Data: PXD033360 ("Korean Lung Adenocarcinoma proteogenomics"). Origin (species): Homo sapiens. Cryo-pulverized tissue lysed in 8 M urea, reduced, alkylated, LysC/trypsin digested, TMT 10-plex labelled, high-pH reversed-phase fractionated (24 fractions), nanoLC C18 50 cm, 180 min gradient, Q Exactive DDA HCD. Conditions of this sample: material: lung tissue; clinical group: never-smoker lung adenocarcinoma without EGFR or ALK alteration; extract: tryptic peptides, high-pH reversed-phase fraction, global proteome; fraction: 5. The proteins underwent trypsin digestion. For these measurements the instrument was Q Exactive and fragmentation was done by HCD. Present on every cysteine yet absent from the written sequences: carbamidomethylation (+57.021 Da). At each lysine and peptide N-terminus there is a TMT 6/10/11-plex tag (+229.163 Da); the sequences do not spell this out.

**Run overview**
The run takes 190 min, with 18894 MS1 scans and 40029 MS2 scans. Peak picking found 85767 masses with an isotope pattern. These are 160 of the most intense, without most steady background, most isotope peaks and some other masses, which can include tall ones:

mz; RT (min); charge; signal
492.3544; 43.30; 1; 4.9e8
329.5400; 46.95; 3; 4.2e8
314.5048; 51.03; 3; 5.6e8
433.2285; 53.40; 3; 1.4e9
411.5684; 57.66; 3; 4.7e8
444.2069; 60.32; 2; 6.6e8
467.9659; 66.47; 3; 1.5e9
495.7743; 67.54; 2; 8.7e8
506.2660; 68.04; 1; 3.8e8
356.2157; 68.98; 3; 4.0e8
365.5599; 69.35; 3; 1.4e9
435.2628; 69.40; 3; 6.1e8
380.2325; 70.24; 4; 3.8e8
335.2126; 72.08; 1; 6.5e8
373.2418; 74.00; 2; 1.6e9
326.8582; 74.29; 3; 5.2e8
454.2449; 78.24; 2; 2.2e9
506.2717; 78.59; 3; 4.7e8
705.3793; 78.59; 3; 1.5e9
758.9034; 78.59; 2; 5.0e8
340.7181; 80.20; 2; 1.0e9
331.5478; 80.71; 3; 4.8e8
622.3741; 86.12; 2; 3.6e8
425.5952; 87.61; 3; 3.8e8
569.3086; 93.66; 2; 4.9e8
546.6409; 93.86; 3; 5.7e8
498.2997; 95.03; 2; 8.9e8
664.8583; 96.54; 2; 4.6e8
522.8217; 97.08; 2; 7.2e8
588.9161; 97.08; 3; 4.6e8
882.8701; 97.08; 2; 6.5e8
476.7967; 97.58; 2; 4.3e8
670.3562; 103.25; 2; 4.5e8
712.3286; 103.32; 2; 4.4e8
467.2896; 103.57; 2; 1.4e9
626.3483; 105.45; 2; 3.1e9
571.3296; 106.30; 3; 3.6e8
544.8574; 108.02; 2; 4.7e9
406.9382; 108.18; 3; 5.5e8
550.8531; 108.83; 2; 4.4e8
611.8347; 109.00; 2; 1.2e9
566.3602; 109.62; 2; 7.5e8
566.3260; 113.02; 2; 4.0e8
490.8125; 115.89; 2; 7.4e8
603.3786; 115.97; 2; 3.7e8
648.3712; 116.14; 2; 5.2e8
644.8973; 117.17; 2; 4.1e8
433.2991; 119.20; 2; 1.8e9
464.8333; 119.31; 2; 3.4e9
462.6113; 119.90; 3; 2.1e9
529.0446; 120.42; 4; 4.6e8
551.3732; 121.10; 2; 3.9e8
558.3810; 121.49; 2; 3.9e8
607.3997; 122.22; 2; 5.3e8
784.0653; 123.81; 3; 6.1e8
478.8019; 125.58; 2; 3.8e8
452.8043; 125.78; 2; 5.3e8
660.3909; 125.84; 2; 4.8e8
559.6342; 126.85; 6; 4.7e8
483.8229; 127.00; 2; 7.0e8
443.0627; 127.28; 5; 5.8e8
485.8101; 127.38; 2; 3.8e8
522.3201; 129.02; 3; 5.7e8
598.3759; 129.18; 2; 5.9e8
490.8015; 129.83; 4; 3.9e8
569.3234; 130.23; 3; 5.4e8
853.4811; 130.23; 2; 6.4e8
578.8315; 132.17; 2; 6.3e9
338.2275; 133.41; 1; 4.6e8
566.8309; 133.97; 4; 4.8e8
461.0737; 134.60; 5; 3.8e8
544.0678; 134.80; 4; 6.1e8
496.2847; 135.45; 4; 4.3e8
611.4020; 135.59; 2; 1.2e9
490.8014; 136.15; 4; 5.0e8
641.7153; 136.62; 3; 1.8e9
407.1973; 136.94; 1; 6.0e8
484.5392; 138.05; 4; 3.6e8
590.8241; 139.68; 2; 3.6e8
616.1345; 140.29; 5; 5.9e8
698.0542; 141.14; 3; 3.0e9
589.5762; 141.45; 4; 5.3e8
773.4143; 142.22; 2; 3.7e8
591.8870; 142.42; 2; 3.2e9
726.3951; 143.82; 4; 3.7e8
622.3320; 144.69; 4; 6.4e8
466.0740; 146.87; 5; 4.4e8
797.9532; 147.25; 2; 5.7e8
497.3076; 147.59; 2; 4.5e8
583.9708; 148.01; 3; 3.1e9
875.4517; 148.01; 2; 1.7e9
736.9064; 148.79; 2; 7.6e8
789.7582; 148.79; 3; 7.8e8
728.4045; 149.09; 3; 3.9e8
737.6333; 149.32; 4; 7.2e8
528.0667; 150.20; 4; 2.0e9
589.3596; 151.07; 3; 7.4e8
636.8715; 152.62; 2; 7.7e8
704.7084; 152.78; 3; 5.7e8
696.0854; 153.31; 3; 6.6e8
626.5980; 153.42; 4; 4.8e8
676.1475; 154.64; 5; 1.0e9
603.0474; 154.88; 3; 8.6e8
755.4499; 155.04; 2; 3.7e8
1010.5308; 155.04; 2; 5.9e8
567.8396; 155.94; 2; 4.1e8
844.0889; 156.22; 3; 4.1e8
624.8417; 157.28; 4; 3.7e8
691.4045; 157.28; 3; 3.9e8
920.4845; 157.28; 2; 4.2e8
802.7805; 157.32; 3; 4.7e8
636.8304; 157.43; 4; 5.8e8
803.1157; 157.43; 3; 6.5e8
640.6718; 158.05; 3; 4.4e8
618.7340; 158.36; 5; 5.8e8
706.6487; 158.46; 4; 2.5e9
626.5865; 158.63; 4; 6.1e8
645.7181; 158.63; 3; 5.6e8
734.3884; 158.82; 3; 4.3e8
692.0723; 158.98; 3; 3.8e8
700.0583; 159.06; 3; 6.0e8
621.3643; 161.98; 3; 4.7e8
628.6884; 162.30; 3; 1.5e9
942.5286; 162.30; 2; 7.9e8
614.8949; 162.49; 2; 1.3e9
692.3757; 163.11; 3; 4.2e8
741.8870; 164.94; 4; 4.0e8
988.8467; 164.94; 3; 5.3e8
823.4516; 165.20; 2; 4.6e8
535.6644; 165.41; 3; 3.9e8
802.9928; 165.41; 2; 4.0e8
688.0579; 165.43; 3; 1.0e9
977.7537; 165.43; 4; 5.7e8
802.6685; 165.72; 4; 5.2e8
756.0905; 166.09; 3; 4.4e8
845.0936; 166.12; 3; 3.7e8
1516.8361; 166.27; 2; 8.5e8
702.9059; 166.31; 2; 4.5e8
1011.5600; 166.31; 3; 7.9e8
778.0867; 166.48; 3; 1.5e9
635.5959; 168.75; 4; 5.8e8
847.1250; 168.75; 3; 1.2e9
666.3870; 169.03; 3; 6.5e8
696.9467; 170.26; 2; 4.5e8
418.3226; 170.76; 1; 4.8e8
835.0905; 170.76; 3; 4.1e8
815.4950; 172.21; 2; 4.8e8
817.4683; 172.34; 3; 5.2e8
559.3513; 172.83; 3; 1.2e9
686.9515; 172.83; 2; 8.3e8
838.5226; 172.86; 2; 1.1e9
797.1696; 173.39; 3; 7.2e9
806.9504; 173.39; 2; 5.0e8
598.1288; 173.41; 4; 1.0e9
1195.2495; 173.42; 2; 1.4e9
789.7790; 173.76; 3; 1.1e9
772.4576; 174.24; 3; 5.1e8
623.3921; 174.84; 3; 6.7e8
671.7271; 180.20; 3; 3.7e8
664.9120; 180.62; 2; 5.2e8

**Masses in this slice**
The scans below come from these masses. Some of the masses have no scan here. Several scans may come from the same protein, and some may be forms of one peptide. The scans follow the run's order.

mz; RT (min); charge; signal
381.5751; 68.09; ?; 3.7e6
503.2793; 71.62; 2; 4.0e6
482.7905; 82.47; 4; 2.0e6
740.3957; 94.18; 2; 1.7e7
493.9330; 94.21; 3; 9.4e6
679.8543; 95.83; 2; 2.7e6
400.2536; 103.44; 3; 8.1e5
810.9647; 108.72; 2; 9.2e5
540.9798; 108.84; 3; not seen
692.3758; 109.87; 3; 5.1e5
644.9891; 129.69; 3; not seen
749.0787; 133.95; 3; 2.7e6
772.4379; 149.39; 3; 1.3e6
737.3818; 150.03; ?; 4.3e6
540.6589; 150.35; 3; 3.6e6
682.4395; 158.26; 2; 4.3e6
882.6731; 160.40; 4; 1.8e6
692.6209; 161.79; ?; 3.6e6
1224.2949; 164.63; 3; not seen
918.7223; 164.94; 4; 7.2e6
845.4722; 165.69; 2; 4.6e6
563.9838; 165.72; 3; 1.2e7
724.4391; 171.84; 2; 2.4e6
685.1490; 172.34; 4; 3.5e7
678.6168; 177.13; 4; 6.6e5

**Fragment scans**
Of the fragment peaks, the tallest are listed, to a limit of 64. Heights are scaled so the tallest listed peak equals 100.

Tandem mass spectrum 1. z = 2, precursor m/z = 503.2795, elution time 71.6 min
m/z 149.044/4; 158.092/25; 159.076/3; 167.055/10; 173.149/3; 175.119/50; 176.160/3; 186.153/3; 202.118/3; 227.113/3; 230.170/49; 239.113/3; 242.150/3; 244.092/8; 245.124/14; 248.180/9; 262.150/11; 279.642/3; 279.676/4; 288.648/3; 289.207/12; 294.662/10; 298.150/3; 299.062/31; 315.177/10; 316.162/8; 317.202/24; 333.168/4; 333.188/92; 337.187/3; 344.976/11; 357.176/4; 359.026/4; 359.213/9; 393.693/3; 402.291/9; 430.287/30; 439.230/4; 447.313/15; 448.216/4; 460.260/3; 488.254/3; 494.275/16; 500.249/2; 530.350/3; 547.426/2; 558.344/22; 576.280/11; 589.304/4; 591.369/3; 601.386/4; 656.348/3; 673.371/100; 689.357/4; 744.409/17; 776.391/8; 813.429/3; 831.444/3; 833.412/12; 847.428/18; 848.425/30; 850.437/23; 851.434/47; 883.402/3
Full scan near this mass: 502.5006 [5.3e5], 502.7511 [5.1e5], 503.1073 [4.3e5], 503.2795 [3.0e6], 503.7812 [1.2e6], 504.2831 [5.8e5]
Candidates, best first:
1) SLQDASR (prob. 0.99)
Source protein: Pre-B-cell leukemia transcription factor-interacting protein 1 (PBXIP1, Q96AQ6)
What each peak is:
y1	175.119
y2	262.150
y3	333.188
y4	448.216
y6	689.357
b1	317.202
b2	430.287
b3	558.344
b4	673.371
b5	744.409
b6	831.444
y1-NH3	158.092
y2-NH3	245.124
y3-H2O	315.177
y3-NH3	316.162
b4-NH3	656.348
b6-H2O	813.429
a1	289.207
a2	402.291
a3	530.350
precursor-H2O^2	494.275
AS internal	159.076
LQ internal	242.150
QD internal	244.092
LQD internal	357.176
whole tag	230.170

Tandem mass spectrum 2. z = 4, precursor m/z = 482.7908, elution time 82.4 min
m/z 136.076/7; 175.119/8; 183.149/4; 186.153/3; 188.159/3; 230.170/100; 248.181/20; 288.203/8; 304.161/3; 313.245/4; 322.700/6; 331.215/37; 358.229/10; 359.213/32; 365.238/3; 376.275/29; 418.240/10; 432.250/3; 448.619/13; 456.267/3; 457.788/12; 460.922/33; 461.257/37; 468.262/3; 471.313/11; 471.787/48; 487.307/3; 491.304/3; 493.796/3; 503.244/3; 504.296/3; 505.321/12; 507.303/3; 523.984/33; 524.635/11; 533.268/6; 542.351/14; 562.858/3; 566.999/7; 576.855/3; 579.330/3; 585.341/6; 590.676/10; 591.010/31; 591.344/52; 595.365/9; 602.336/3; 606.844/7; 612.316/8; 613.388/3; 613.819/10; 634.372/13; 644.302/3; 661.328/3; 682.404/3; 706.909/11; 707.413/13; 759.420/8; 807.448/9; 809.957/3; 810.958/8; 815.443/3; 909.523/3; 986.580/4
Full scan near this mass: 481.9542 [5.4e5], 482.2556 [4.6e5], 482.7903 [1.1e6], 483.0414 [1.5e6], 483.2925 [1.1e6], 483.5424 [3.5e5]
Candidates, best first:
1) EPEKPIDREK (prob. 0.99)
Source protein: Histone deacetylase complex subunit SAP18 (SAP18, O00422)
What each peak is:
y1	376.275
y2	505.321
y3^2	331.215
y6	986.580
y6^2	493.796
y7^3	448.619
y9^3	523.984
b1	359.213
b2	456.267
b4^2	471.787
b6^2	576.855
b7^2	634.372
y2-H2O	487.307
y3-NH3^2	322.700
y4-NH3	759.420
PEKPID internal	909.523
whole tag	230.170
Apparently also in the isolation window: QIAASSQDSVGR, 3+, precursor 483.26. Ions: y1 175.119, y4 418.240, b2 471.313, y5 533.268, b3 542.351, b4 613.388, y6 661.328

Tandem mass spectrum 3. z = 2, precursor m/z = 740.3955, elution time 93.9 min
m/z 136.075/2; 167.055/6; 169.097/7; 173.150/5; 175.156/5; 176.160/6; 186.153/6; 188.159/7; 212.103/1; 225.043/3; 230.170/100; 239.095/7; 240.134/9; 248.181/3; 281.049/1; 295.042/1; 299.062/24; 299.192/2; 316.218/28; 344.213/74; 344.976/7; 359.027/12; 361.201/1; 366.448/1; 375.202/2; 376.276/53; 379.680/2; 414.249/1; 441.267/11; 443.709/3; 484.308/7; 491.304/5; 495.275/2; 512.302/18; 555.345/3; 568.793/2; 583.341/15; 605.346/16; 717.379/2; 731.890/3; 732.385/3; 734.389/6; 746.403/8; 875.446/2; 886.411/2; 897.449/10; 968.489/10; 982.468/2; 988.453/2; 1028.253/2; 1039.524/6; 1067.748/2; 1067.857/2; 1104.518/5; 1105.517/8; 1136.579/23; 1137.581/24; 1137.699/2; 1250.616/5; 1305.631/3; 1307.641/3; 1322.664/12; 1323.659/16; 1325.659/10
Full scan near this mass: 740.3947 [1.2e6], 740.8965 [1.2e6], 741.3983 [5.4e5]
Candidates, best first:
1) NPAAYENDK (prob. 0.99)
Source protein: Cytochrome b-c1 complex subunit 8 (UQCRQ, O14949)
What each peak is:
y1	376.276
y2	491.304
y3	605.346
y4	734.389
y5	897.449
y6	968.489
y7	1039.524
y8	1136.579
y8^2	568.793
b1	344.213
b2	441.267
b3	512.302
b4	583.341
b5	746.403
b6	875.446
b8	1104.518
b3-NH3	495.275
a1	316.218
a3	484.308
a4	555.345
precursor-NH3^2	731.890
PA internal	169.097
PAA internal	240.134
Imm-Y	136.075
whole tag	230.170
precursor-NH3^2+i	732.385
y8+i	1137.581

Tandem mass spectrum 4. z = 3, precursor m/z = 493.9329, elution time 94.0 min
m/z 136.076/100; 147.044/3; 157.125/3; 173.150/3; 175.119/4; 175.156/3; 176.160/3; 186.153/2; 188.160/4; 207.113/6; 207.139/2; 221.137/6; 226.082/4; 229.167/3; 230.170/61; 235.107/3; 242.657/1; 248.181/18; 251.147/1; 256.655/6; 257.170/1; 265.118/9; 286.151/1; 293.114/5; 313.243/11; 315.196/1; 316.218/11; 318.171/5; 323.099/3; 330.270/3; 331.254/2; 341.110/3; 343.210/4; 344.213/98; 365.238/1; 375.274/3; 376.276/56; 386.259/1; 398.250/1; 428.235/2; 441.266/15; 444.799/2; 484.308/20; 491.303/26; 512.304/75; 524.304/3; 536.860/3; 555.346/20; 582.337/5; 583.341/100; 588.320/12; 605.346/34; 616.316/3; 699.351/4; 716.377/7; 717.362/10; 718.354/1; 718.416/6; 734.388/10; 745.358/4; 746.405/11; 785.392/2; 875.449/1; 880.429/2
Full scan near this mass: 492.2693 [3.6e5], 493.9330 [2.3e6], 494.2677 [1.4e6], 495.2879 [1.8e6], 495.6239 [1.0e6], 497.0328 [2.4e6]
The same neutral mass as scan 3, at another charge and at about the same time. Recurring here: that scan's b3, b4, b5, b6, y1, y2, y3 and y4.
Candidates, best first:
1) NPAAYENDK (prob. 0.99)
Source protein: Cytochrome b-c1 complex subunit 8 (UQCRQ, O14949)
What each peak is:
y1	376.276
y2	491.303
y3	605.346
y4	734.388
b1	344.213
b2	441.266
b3	512.304
b4	583.341
b5	746.405
b6	875.449
y3-NH3	588.320
y4-H2O	716.377
y4-NH3	717.362
y5-NH3	880.429
a1	316.218
a3	484.308
a4	555.346
AY-CO internal	207.113
AY internal	235.107
YE-CO internal	265.118
YE internal	293.114
Imm-Y	136.076
whole tag	230.170

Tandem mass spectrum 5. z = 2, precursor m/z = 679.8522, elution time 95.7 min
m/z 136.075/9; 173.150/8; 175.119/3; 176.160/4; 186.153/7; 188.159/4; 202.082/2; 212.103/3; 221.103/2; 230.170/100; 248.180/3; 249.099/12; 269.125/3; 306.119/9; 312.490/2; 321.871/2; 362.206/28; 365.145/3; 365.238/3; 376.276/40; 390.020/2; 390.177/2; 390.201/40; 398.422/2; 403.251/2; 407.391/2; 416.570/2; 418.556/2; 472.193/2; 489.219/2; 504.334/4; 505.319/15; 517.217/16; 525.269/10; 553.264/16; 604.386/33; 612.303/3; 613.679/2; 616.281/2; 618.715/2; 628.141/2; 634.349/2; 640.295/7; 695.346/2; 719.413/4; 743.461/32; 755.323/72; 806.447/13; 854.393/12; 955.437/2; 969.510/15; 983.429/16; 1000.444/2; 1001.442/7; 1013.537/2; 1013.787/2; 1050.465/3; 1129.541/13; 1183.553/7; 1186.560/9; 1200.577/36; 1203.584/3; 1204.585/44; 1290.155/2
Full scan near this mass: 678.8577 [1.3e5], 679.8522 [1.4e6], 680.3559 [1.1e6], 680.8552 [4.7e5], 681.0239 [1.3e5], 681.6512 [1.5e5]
Candidates, best first:
1) CYSDVEK (prob. 0.99)
Source protein: Hemopexin (HPX, P02790)
What each peak is:
y1	376.276
y2	505.319
y3	604.386
y4	719.413
y5	806.447
y6	969.510
b1	390.201
b2	553.264
b3	640.295
b4	755.323
b5	854.393
b6	983.429
a1	362.206
a2	525.269
a3	612.303
a6	955.437
Imm-Y	136.075
whole tag	230.170

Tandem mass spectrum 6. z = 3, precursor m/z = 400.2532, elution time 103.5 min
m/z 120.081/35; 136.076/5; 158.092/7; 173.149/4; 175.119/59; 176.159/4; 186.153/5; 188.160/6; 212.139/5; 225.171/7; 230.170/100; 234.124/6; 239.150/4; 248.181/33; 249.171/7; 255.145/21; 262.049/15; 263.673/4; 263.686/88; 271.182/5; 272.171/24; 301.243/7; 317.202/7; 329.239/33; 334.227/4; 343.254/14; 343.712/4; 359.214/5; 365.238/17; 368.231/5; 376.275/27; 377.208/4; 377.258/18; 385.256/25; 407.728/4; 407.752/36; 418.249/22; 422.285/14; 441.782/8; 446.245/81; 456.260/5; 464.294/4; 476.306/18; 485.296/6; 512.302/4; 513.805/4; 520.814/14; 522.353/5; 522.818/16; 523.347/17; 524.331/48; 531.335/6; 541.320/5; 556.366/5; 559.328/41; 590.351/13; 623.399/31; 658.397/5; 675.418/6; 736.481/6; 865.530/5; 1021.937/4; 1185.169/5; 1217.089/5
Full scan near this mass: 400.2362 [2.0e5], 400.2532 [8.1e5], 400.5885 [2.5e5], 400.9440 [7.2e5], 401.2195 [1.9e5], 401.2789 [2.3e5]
Candidates, best first:
1) SELVRLPR (prob. 0.99)
Source protein: Mitotic spindle assembly checkpoint protein MAD1 (MAD1L1, Q9Y6D9)
What each peak is:
y1	175.119
y2	272.171
y3	385.256
y4^2	271.182
y6^2	377.258
y7^2	441.782
b1	317.202
b2	446.245
b3	559.328
b4	658.397
b5^2	407.752
b6^2	464.294
y1-NH3	158.092
y2-NH3	255.145
y3-NH3	368.231
y4-H2O	523.347
y4-NH3	524.331
y5-NH3	623.399
y6-NH3	736.481
y7-NH3	865.530
b3-H2O	541.320
a2	418.249
a3	531.335
whole tag	230.170

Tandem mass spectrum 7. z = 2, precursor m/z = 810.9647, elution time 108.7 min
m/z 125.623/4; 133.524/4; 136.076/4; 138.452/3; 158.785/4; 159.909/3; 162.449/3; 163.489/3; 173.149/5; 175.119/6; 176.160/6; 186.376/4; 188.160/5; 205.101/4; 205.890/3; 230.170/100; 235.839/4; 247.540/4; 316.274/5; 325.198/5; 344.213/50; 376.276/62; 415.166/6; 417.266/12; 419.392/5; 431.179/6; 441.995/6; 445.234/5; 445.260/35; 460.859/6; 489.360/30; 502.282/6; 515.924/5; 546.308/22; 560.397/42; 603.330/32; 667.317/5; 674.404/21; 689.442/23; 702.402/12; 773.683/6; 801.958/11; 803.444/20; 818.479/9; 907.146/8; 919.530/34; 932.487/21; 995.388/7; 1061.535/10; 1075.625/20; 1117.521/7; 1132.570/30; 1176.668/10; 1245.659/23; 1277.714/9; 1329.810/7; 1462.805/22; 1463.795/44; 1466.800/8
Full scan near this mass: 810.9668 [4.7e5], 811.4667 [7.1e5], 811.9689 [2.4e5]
Candidates, best first:
1) NTTGVTEEALK (prob. 0.99)
Source protein: Spectrin alpha chain, non-erythrocytic 1 (SPTAN1, Q13813)
What each peak is:
y1	376.276
y2	489.360
y3	560.397
y4	689.442
y5	818.479
y6	919.530
y8	1075.625
y9	1176.668
y10	1277.714
b1	344.213
b2	445.260
b3	546.308
b4	603.330
b5	702.402
b6	803.444
b7	932.487
b8	1061.535
b9	1132.570
b10	1245.659
a2	417.266
a5	674.404
precursor-H2O^2	801.958
TEEA internal	431.179
whole tag	230.170

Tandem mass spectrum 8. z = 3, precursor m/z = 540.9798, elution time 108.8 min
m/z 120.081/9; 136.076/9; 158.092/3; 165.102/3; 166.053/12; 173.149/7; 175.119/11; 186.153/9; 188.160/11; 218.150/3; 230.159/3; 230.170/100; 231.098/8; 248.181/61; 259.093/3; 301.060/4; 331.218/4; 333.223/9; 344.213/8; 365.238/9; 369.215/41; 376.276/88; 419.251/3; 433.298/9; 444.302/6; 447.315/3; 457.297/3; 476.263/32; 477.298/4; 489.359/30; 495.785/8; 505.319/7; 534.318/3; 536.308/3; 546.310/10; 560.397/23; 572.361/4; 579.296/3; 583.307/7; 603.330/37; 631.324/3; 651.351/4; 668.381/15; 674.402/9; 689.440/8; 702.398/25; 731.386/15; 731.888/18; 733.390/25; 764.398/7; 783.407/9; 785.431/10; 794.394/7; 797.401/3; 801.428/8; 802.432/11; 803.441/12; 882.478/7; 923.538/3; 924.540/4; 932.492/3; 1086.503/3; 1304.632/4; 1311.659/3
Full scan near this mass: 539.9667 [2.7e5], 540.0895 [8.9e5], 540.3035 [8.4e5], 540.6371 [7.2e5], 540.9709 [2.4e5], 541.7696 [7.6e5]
Same neutral mass as scan 7, in a different charge state and at about the same time. Recurring here: scan 7's b4, b5, b6, b7, y1, y2, y3 and y4.
Candidates, best first:
1) NTTGVTEEALK (prob. 0.99)
Source protein: Spectrin alpha chain, non-erythrocytic 1 (SPTAN1, Q13813)
What each peak is:
y1	376.276
y2	489.359
y3	560.397
y4	689.440
b1	344.213
b3	546.310
b4	603.330
b5	702.398
b6	803.441
b7	932.492
b6-H2O	785.431
a5	674.402
whole tag	230.170

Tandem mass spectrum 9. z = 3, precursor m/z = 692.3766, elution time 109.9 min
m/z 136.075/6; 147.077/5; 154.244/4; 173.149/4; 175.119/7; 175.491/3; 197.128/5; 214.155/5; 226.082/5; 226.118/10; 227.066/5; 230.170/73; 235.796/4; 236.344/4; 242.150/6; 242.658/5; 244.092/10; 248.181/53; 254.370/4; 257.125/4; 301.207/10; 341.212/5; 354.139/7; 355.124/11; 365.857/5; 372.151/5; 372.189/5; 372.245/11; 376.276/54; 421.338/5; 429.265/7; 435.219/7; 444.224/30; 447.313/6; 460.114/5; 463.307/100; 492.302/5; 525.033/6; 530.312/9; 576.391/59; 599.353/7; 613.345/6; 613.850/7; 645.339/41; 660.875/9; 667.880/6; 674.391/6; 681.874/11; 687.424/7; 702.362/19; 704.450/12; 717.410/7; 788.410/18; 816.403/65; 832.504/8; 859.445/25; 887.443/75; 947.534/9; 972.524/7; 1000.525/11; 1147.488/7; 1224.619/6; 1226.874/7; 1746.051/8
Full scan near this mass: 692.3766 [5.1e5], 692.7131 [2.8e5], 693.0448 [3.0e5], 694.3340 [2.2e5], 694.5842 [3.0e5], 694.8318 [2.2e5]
Candidates, best first:
1) AAGTDGNALQDQQLSK (prob. 0.99)
Source protein: Arf-GAP with Rho-GAP domain, ANK repeat and PH domain-containing protein 2 (ARAP2, Q8WZ64)
What each peak is:
y1	376.276
y2	463.307
y3	576.391
y4	704.450
y5	832.504
y6	947.534
b1	301.207
b2	372.245
b3	429.265
b4	530.312
b5	645.339
b6	702.362
b7	816.403
b8	887.443
b9	1000.525
y4-NH3	687.424
a7	788.410
a8	859.445
a9	972.524
LQ-CO internal	214.155
LQ internal	242.150
QD internal	244.092
QQ internal	257.125
QDQ internal	372.151
whole tag	230.170

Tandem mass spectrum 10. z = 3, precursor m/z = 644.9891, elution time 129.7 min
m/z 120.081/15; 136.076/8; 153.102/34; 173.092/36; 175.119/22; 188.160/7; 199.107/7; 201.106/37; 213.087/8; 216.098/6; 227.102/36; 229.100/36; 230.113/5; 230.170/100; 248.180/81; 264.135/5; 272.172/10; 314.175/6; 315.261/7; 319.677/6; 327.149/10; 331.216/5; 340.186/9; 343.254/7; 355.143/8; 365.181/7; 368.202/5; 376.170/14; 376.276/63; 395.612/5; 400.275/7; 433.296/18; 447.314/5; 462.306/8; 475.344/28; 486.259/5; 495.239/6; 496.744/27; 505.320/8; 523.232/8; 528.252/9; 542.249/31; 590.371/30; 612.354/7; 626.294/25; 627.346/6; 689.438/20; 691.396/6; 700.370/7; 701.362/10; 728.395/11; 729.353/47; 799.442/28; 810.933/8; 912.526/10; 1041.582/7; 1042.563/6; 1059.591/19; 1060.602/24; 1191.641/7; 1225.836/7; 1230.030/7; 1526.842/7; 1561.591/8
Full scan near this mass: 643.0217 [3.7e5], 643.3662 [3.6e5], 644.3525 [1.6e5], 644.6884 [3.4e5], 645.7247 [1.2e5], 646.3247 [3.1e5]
Candidates, best first: no confident match

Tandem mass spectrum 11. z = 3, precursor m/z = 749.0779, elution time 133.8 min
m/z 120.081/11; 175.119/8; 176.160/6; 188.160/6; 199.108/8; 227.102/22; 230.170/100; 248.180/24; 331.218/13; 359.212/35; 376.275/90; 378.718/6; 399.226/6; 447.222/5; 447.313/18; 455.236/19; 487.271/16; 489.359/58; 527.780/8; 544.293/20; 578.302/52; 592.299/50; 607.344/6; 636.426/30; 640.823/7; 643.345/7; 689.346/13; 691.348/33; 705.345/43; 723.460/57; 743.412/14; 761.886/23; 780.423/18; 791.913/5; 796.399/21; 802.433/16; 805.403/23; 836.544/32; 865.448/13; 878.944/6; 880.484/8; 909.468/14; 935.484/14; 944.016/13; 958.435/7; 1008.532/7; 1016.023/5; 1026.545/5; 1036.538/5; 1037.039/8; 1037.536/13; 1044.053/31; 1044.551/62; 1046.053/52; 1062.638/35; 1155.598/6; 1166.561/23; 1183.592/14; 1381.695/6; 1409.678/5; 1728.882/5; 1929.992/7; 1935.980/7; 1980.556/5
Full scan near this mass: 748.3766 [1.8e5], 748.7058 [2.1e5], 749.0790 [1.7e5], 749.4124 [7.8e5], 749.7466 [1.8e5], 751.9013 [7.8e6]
Candidates, best first:
1) EQGPREQEPELSFLK (prob. 0.99)
Source protein: Pre-B-cell leukemia transcription factor-interacting protein 1 (PBXIP1, Q96AQ6)
What each peak is:
y1	376.275
y2	489.359
y3	636.426
y4	723.460
y5	836.544
y7	1062.638
y14^2	944.016
b1	359.212
b2	487.271
b3	544.293
b5^2	399.226
b7^2	527.780
b8	1183.592
b8^2	592.299
b9^2	640.823
b10	1409.678
b10^2	705.345
b11^2	761.886
b12^2	805.403
b13^2	878.944
b14^2	935.484
b5-NH3	780.423
b6-NH3	909.468
b6-NH3^2	455.236
b7-H2O	1036.538
b8-NH3	1166.561
b12-H2O^2	796.399
a1	331.218
a8	1155.598
a10	1381.695
EP-CO internal	199.108
EP internal	227.102
Imm-F	120.081
whole tag	230.170

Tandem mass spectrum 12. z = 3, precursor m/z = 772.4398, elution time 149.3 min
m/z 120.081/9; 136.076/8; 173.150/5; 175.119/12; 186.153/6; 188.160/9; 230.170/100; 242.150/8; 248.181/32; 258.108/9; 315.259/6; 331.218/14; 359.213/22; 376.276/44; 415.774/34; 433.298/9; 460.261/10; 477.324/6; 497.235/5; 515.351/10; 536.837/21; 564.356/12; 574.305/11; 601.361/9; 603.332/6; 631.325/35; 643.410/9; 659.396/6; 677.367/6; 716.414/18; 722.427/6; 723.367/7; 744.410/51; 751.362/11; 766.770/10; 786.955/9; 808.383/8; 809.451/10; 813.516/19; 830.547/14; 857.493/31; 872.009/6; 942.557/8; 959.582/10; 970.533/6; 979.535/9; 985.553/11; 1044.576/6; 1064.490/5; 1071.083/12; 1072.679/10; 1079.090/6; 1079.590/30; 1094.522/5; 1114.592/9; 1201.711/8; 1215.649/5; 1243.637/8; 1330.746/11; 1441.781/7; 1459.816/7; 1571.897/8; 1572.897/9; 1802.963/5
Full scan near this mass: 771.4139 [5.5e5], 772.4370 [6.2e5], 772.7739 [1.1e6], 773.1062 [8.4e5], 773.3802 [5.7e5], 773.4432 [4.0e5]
Candidates, best first:
1) ETNGLLQEELEGLQRK (prob. 0.99)
Source protein: Mitotic spindle assembly checkpoint protein MAD1 (MAD1L1, Q9Y6D9)
What each peak is:
y1	376.276
y5	830.547
y5^2	415.774
y6	959.582
y7^2	536.837
y8	1201.711
y8^2	601.361
y9	1330.746
y11	1571.897
b1	359.213
b2	460.261
b3	574.305
b4	631.325
b5	744.410
b6	857.493
b7	985.553
b8	1114.592
b9	1243.637
y2-NH3	515.351
y3-NH3	643.410
y5-NH3	813.516
y6-NH3	942.557
y10-NH3	1441.781
a1	331.218
a4	603.332
a5	716.414
a9	1215.649
LQ internal	242.150
QE internal	258.108
whole tag	230.170
y11+i	1572.897

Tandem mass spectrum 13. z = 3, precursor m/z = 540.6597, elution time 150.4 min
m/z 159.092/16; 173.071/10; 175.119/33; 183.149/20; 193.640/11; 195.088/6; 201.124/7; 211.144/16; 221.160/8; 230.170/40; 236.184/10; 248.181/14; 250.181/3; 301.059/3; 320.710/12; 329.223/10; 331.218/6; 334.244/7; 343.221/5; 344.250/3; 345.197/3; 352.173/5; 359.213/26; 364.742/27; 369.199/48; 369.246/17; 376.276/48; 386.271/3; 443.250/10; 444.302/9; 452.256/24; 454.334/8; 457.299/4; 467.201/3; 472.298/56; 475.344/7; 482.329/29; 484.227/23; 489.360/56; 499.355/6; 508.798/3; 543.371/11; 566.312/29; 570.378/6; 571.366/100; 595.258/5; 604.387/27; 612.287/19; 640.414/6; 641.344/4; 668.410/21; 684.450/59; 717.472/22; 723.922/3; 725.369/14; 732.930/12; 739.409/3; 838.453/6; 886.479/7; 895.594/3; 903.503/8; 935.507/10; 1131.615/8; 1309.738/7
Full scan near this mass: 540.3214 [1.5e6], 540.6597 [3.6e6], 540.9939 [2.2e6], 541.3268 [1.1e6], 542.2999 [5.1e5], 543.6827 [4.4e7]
Candidates, best first:
1) RLWW[Dioxidation]LDLK (prob. 0.85)
2) something unlisted (prob. 0.15)
Source protein: Hemopexin (HPX, P02790)
What each peak is:
y1	376.276
y2	489.360
y3	604.387
y4	717.472
b1	386.271
b1^2	193.640
b2	499.355
b2^2	250.181
b3^2	343.221
b4	903.503
b4^2	452.256
b5^2	508.798
b6	1131.615
b6^2	566.312
b2-NH3	482.329
b3-NH3	668.410
b4-NH3	886.479
b4-H2O^2	443.250
Imm-W	159.092
whole tag	230.170

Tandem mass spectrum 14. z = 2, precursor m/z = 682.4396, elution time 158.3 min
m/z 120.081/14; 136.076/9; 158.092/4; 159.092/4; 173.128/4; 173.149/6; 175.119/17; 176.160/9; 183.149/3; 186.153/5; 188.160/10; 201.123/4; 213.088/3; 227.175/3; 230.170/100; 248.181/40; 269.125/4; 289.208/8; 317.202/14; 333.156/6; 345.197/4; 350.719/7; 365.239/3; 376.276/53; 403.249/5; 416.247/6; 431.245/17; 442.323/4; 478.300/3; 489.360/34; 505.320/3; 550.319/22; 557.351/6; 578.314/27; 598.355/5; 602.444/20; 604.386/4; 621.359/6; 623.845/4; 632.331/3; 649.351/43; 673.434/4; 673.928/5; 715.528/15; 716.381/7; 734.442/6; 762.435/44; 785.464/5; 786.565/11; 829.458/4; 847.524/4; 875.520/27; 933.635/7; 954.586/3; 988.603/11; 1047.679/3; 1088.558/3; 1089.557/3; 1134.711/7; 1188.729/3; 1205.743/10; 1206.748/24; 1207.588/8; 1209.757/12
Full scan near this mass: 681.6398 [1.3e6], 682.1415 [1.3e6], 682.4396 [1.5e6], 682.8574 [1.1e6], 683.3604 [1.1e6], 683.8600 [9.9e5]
Candidates, best first:
1) SNFALLLK (prob. 0.99)
Source protein: Cytochrome P450 20A1 (CYP20A1, Q6UW02)
What each peak is:
y1	376.276
y2	489.360
y3	602.444
y4	715.528
y5	786.565
y6	933.635
y7	1047.679
b1	317.202
b2	431.245
b3	578.314
b4	649.351
b5	762.435
b6	875.520
b7	988.603
b4-NH3	632.331
a1	289.208
a2	403.249
a3	550.319
a4	621.359
a5	734.442
a6	847.524
precursor-H2O^2	673.434
precursor-NH3^2	673.928
LL internal	227.175
NFA internal	333.156
Imm-F	120.081
whole tag	230.170

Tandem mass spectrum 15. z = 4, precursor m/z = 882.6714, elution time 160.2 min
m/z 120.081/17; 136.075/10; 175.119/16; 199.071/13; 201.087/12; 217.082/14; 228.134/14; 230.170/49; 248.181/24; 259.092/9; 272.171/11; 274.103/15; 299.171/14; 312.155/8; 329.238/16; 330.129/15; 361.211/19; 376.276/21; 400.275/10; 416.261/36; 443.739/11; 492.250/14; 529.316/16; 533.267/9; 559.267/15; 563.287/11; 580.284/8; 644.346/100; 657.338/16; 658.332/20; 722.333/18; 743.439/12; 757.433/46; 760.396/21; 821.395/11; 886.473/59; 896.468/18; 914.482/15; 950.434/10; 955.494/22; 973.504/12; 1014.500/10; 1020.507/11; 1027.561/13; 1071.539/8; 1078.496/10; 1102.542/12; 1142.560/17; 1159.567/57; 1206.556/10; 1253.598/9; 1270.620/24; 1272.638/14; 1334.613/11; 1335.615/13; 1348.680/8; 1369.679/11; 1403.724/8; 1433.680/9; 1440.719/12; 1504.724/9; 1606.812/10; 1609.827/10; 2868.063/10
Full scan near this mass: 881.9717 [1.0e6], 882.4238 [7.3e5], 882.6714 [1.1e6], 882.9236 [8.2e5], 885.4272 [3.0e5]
Candidates, best first:
1) VAEDLESEGLMAEEVQAVQQQEVYGM[Oxidation]M[Oxidation]PR (prob. 0.45)
2) VAEDLESEGLM[Oxidation]AEEVQAVQQQEVYGM[Oxidation]MPR (prob. 0.25)
3) VAEDLESEGLM[Oxidation]AEEVQAVQQQEVYGMM[Oxidation]PR (prob. 0.15)
Localization is not certain.
Source protein: Spectrin alpha chain, non-erythrocytic 1 (SPTAN1, Q13813)
What each peak is for the leading candidate:
y1	175.119
y2	272.171
b1	329.238
b2	400.275
b3	529.316
b4	644.346
b5	757.433
b6	886.473
b7	973.504
b8	1102.542
b9	1159.567
b10	1272.638
y5-CH4SO	559.267
y6-CH4SO	722.333
y7-CH4SO	821.395
y8-CH4SO	950.434
y9-CH4SO	1078.496
y10-CH4SO	1206.556
y11-CH4SO	1334.613
y12-CH4SO	1433.680
y13-CH4SO	1504.724
b7-H2O	955.494
SEG internal	274.103
VQA internal	299.171
AEE internal	330.129
Imm-Y	136.075
whole tag	230.170
y11-CH4SO+i	1335.615

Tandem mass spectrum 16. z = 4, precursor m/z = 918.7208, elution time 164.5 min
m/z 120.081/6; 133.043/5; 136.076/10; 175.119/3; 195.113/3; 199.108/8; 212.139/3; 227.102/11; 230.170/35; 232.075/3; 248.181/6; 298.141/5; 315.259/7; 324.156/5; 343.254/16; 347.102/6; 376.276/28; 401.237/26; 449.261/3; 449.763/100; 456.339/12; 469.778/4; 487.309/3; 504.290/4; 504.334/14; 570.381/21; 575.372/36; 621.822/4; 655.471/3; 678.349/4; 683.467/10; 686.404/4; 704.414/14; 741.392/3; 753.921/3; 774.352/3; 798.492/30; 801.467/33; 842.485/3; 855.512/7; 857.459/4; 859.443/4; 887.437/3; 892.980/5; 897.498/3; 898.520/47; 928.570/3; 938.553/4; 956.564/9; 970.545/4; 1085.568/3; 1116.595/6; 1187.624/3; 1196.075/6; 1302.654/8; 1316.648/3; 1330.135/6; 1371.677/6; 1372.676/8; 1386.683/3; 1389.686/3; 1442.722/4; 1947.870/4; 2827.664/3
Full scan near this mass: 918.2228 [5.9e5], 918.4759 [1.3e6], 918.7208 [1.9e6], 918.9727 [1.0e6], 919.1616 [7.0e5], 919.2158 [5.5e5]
Candidates, best first:
1) LLNLDGTCADSYSFVFSRDPNGLPPEAQK selected as M+2 (prob. 0.99)
Source protein: Retinol-binding protein 4 (RBP4, P02753)
What each peak is:
y1	376.276
y2	504.334
y3	575.372
y4	704.414
y5	801.467
y5^2	401.237
y6	898.520
y6^2	449.763
y14^2	892.980
b1	343.254
b2	456.339
b3	570.381
b4	683.467
b5	798.492
b6	855.512
b7	956.564
b8	1116.595
b9	1187.624
b10	1302.654
b11	1389.686
b19^2	1196.075
b22^2	1330.135
b23^2	1386.683
y2-NH3	487.309
y4-H2O	686.404
b7-H2O	938.553
b11-H2O	1371.677
a1	315.259
a4	655.471
a7	928.570
PP internal	195.113
PE-CO internal	199.108
PE internal	227.102
CA internal	232.075
PEA internal	298.141
PPE internal	324.156
CAD internal	347.102
Imm-F	120.081
Imm-C(cam)	133.043
Imm-Y	136.076
whole tag	230.170
b11-H2O+i	1372.676

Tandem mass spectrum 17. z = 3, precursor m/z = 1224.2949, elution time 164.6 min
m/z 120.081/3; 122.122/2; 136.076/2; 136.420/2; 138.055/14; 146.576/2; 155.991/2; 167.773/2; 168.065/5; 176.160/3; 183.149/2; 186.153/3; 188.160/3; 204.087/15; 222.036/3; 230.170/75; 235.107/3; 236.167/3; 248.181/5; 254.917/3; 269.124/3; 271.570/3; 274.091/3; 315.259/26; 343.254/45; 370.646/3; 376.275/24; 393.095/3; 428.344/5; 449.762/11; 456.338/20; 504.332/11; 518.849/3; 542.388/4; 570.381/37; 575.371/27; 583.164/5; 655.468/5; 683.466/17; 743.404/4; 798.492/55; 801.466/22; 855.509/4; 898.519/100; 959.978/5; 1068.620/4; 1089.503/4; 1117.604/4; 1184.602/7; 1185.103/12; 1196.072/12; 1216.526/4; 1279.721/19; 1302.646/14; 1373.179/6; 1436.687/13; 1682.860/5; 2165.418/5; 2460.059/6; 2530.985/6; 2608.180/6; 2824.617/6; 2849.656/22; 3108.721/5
Candidates, best first:
1) LLNLDGTCADSYSFVFSRDPNGLPPEAQK selected as M+1 (prob. 0.99)
Source protein: Retinol-binding protein 4 (RBP4, P02753)
What each peak is:
y1	376.275
y2	504.332
y3	575.371
y5	801.466
y6	898.519
y6^2	449.762
y8	1068.620
y10	1279.721
y19^2	1184.602
y24^2	1436.687
b1	343.254
b2	456.338
b3	570.381
b4	683.466
b5	798.492
b6	855.509
b10	1302.646
b19^2	1196.072
a1	315.259
a2	428.344
a3	542.388
a4	655.468
SF internal	235.107
PNG internal	269.124
Imm-F	120.081
Imm-Y	136.076
whole tag	230.170
y19^2+i	1185.103

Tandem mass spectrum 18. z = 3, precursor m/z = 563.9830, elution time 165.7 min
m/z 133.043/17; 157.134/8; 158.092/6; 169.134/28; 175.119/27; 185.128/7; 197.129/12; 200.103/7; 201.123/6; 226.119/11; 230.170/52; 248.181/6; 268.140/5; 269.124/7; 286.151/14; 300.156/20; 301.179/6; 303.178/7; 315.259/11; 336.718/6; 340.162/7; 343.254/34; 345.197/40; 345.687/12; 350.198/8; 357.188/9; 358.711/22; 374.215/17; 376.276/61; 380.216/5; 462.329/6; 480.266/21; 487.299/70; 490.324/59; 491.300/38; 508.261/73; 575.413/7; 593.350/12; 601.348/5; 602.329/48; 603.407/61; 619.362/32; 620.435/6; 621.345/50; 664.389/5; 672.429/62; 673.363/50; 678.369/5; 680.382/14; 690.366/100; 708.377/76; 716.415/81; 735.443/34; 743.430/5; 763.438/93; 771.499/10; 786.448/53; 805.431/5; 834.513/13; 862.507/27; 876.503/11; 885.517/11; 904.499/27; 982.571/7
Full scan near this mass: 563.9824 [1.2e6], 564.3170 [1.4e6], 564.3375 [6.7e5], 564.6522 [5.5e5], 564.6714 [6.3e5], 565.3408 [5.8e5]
Candidates, best first:
1) DYLSPVLADLAQR (prob. 0.99)
Source protein: Ribosome-releasing factor 2, mitochondrial (GFM2, Q969S9)
What each peak is:
y1	175.119
y2	303.178
y3	374.215
y4	487.299
y5	602.329
y6	673.363
y7	786.448
y8	885.517
y9	982.571
b1	345.197
b2	508.261
b3	621.345
b4	708.377
b5	805.431
b6	904.499
y1-NH3	158.092
y2-NH3	286.151
y3-NH3	357.188
b4-H2O	690.366
a2	480.266
a3	593.350
a4	680.382
a6	876.503
LA-CO internal	157.134
PV-CO internal	169.134
LA internal	185.128
PV internal	197.129
AQ internal	200.103
LS internal	201.123
LAD internal	300.156
whole tag	230.170

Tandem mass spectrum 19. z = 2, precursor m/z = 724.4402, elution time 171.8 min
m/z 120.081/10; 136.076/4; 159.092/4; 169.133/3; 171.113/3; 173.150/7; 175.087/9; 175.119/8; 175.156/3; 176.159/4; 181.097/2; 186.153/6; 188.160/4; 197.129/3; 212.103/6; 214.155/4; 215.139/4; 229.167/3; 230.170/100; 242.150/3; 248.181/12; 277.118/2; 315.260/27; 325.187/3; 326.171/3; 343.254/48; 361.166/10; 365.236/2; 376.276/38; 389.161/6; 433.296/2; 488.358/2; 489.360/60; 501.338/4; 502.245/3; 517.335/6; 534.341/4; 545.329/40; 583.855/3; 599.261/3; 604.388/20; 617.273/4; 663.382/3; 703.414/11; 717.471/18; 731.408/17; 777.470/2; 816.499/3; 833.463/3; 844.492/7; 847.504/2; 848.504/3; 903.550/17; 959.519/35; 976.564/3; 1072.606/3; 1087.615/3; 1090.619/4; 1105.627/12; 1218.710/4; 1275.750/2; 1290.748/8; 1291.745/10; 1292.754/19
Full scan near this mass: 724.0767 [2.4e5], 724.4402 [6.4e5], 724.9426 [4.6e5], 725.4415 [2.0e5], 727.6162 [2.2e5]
Compared with scan 13, the neutral mass is about 172.09 Da lighter. The peaks in common include that scan's y1, y2, y3 and y4. Shifted by that mass: that scan's b4 to 731.408 (b3 here), b6 to 959.519 (b5 here).
Candidates, best first:
1) LW[Oxidation]WLDLK (prob. 0.90)
Source protein: Hemopexin (HPX, P02790)
What each peak is:
y1	376.276
y2	489.360
y3	604.388
y4	717.471
y5	903.550
y6	1105.627
b1	343.254
b2	545.329
b3	731.408
b4	844.492
b5	959.519
b6	1072.606
y6-H2O	1087.615
a1	315.260
a2	517.335
a3	703.414
a4	816.499
W[Oxidation]W-CO internal	361.166
W[Oxidation]W internal	389.161
W[Oxidation]WL internal	502.245
W[Oxidation]WLD internal	617.273
Imm-W	159.092
whole tag	230.170

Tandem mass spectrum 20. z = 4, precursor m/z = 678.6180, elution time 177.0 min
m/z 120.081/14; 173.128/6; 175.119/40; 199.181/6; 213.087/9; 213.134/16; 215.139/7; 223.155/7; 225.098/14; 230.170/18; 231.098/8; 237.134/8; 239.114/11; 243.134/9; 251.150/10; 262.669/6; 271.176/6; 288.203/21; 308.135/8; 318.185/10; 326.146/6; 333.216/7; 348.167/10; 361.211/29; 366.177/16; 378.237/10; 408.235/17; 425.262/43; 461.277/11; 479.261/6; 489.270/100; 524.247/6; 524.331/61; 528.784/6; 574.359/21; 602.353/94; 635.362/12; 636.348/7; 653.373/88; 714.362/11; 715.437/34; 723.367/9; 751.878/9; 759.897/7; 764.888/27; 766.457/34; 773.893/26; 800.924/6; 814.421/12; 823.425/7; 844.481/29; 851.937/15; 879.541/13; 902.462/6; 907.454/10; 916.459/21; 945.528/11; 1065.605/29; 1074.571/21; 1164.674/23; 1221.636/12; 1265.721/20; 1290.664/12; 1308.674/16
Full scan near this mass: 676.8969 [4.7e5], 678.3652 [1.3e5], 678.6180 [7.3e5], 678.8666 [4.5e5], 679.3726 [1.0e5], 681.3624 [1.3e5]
Candidates, best first:
1) MQLLETEFSHTVGELIEVHLR selected as M+1 (prob. 0.99)
Source protein: Mitotic spindle assembly checkpoint protein MAD1 (MAD1L1, Q9Y6D9)
What each peak is:
y1	175.119
y2	288.203
y3	425.262
y3^2	213.134
y4	524.331
y4^2	262.669
y5	653.373
y6	766.457
y7	879.541
y9	1065.605
y10	1164.674
y11	1265.721
b1	361.211
b2	489.270
b3	602.353
b4	715.437
b5	844.481
b6	945.528
b7	1074.571
b8	1221.636
b9	1308.674
b10^2	723.367
b11^2	773.893
b12^2	823.425
b13^2	851.937
b14^2	916.459
y2-NH3	271.176
y3-NH3	408.235
y5-H2O	635.362
y5-NH3	636.348
y5-H2O^2	318.185
b9-H2O	1290.664
b10-H2O^2	714.362
b11-H2O^2	764.888
b12-H2O^2	814.421
b14-H2O^2	907.454
a1	333.216
a2	461.277
a3	574.359
ET-H2O internal	213.087
LE-CO internal	215.139
HL-CO internal	223.155
SH internal	225.098
ET internal	231.098
VH internal	237.134
HT internal	239.114
LE internal	243.134
HL internal	251.150
SHT-H2O internal	308.135
SHT internal	326.146
EVH-H2O internal	348.167
EVH internal	366.177
IEVH internal	479.261
Imm-F	120.081
whole tag	230.170

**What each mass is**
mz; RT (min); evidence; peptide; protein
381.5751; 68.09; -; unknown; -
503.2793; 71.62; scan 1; SLQDASR; PBXIP1
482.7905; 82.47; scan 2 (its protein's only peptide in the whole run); EPEKPIDREK; SAP18 (rests on one peptide)
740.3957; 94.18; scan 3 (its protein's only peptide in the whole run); NPAAYENDK; UQCRQ (rests on one peptide)
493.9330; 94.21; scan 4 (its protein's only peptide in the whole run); NPAAYENDK; UQCRQ (rests on one peptide)
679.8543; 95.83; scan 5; CYSDVEK; HPX
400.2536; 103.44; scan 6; SELVRLPR; MAD1L1
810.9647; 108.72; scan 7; NTTGVTEEALK; SPTAN1
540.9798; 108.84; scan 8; NTTGVTEEALK; SPTAN1
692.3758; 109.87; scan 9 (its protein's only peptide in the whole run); AAGTDGNALQDQQLSK; ARAP2 (rests on one peptide)
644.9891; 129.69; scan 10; unknown; -
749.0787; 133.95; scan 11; EQGPREQEPELSFLK; PBXIP1
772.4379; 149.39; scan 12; ETNGLLQEELEGLQRK; MAD1L1
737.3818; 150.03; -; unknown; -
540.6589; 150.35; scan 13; RLWW[Dioxidation]LDLK; HPX
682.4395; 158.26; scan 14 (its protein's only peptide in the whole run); SNFALLLK; CYP20A1 (rests on one peptide)
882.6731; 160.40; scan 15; VAEDLESEGLMAEEVQAVQQQEVYGM[Oxidation]M[Oxidation]PR (site uncertain); SPTAN1
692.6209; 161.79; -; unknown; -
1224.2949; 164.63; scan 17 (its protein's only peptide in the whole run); LLNLDGTCADSYSFVFSRDPNGLPPEAQK selected as M+1; RBP4 (rests on one peptide)
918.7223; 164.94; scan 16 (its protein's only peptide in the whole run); LLNLDGTCADSYSFVFSRDPNGLPPEAQK selected as M+2; RBP4 (rests on one peptide)
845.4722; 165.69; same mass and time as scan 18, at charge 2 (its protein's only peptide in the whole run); DYLSPVLADLAQR; GFM2 (rests on one peptide)
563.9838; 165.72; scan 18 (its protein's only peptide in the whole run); DYLSPVLADLAQR; GFM2 (rests on one peptide)
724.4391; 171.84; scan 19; LW[Oxidation]WLDLK; HPX
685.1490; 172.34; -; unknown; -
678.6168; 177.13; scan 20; MQLLETEFSHTVGELIEVHLR selected as M+1; MAD1L1

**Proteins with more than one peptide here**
- Scans 1 and 11: 2 peptides of Pre-B-cell leukemia transcription factor-interacting protein 1 (PBXIP1, Q96AQ6). These scans cover residues 368-382 and 415-421 of its 731 residues.
- Scans 5, 13 and 19: 3 peptides of Hemopexin (HPX, P02790). These scans cover residues 379-386 and 435-441 of its 462 residues.
- Scans 6, 12 and 20: 3 peptides of Mitotic spindle assembly checkpoint protein MAD1 (MAD1L1, Q9Y6D9). These scans cover residues 247-254, 274-289 and 675-695 of its 718 residues.
- Scans 7, 8 and 15: 2 peptides of Spectrin alpha chain, non-erythrocytic 1 (SPTAN1, Q13813). These scans cover residues 1153-1181 and 2316-2326 of its 2472 residues.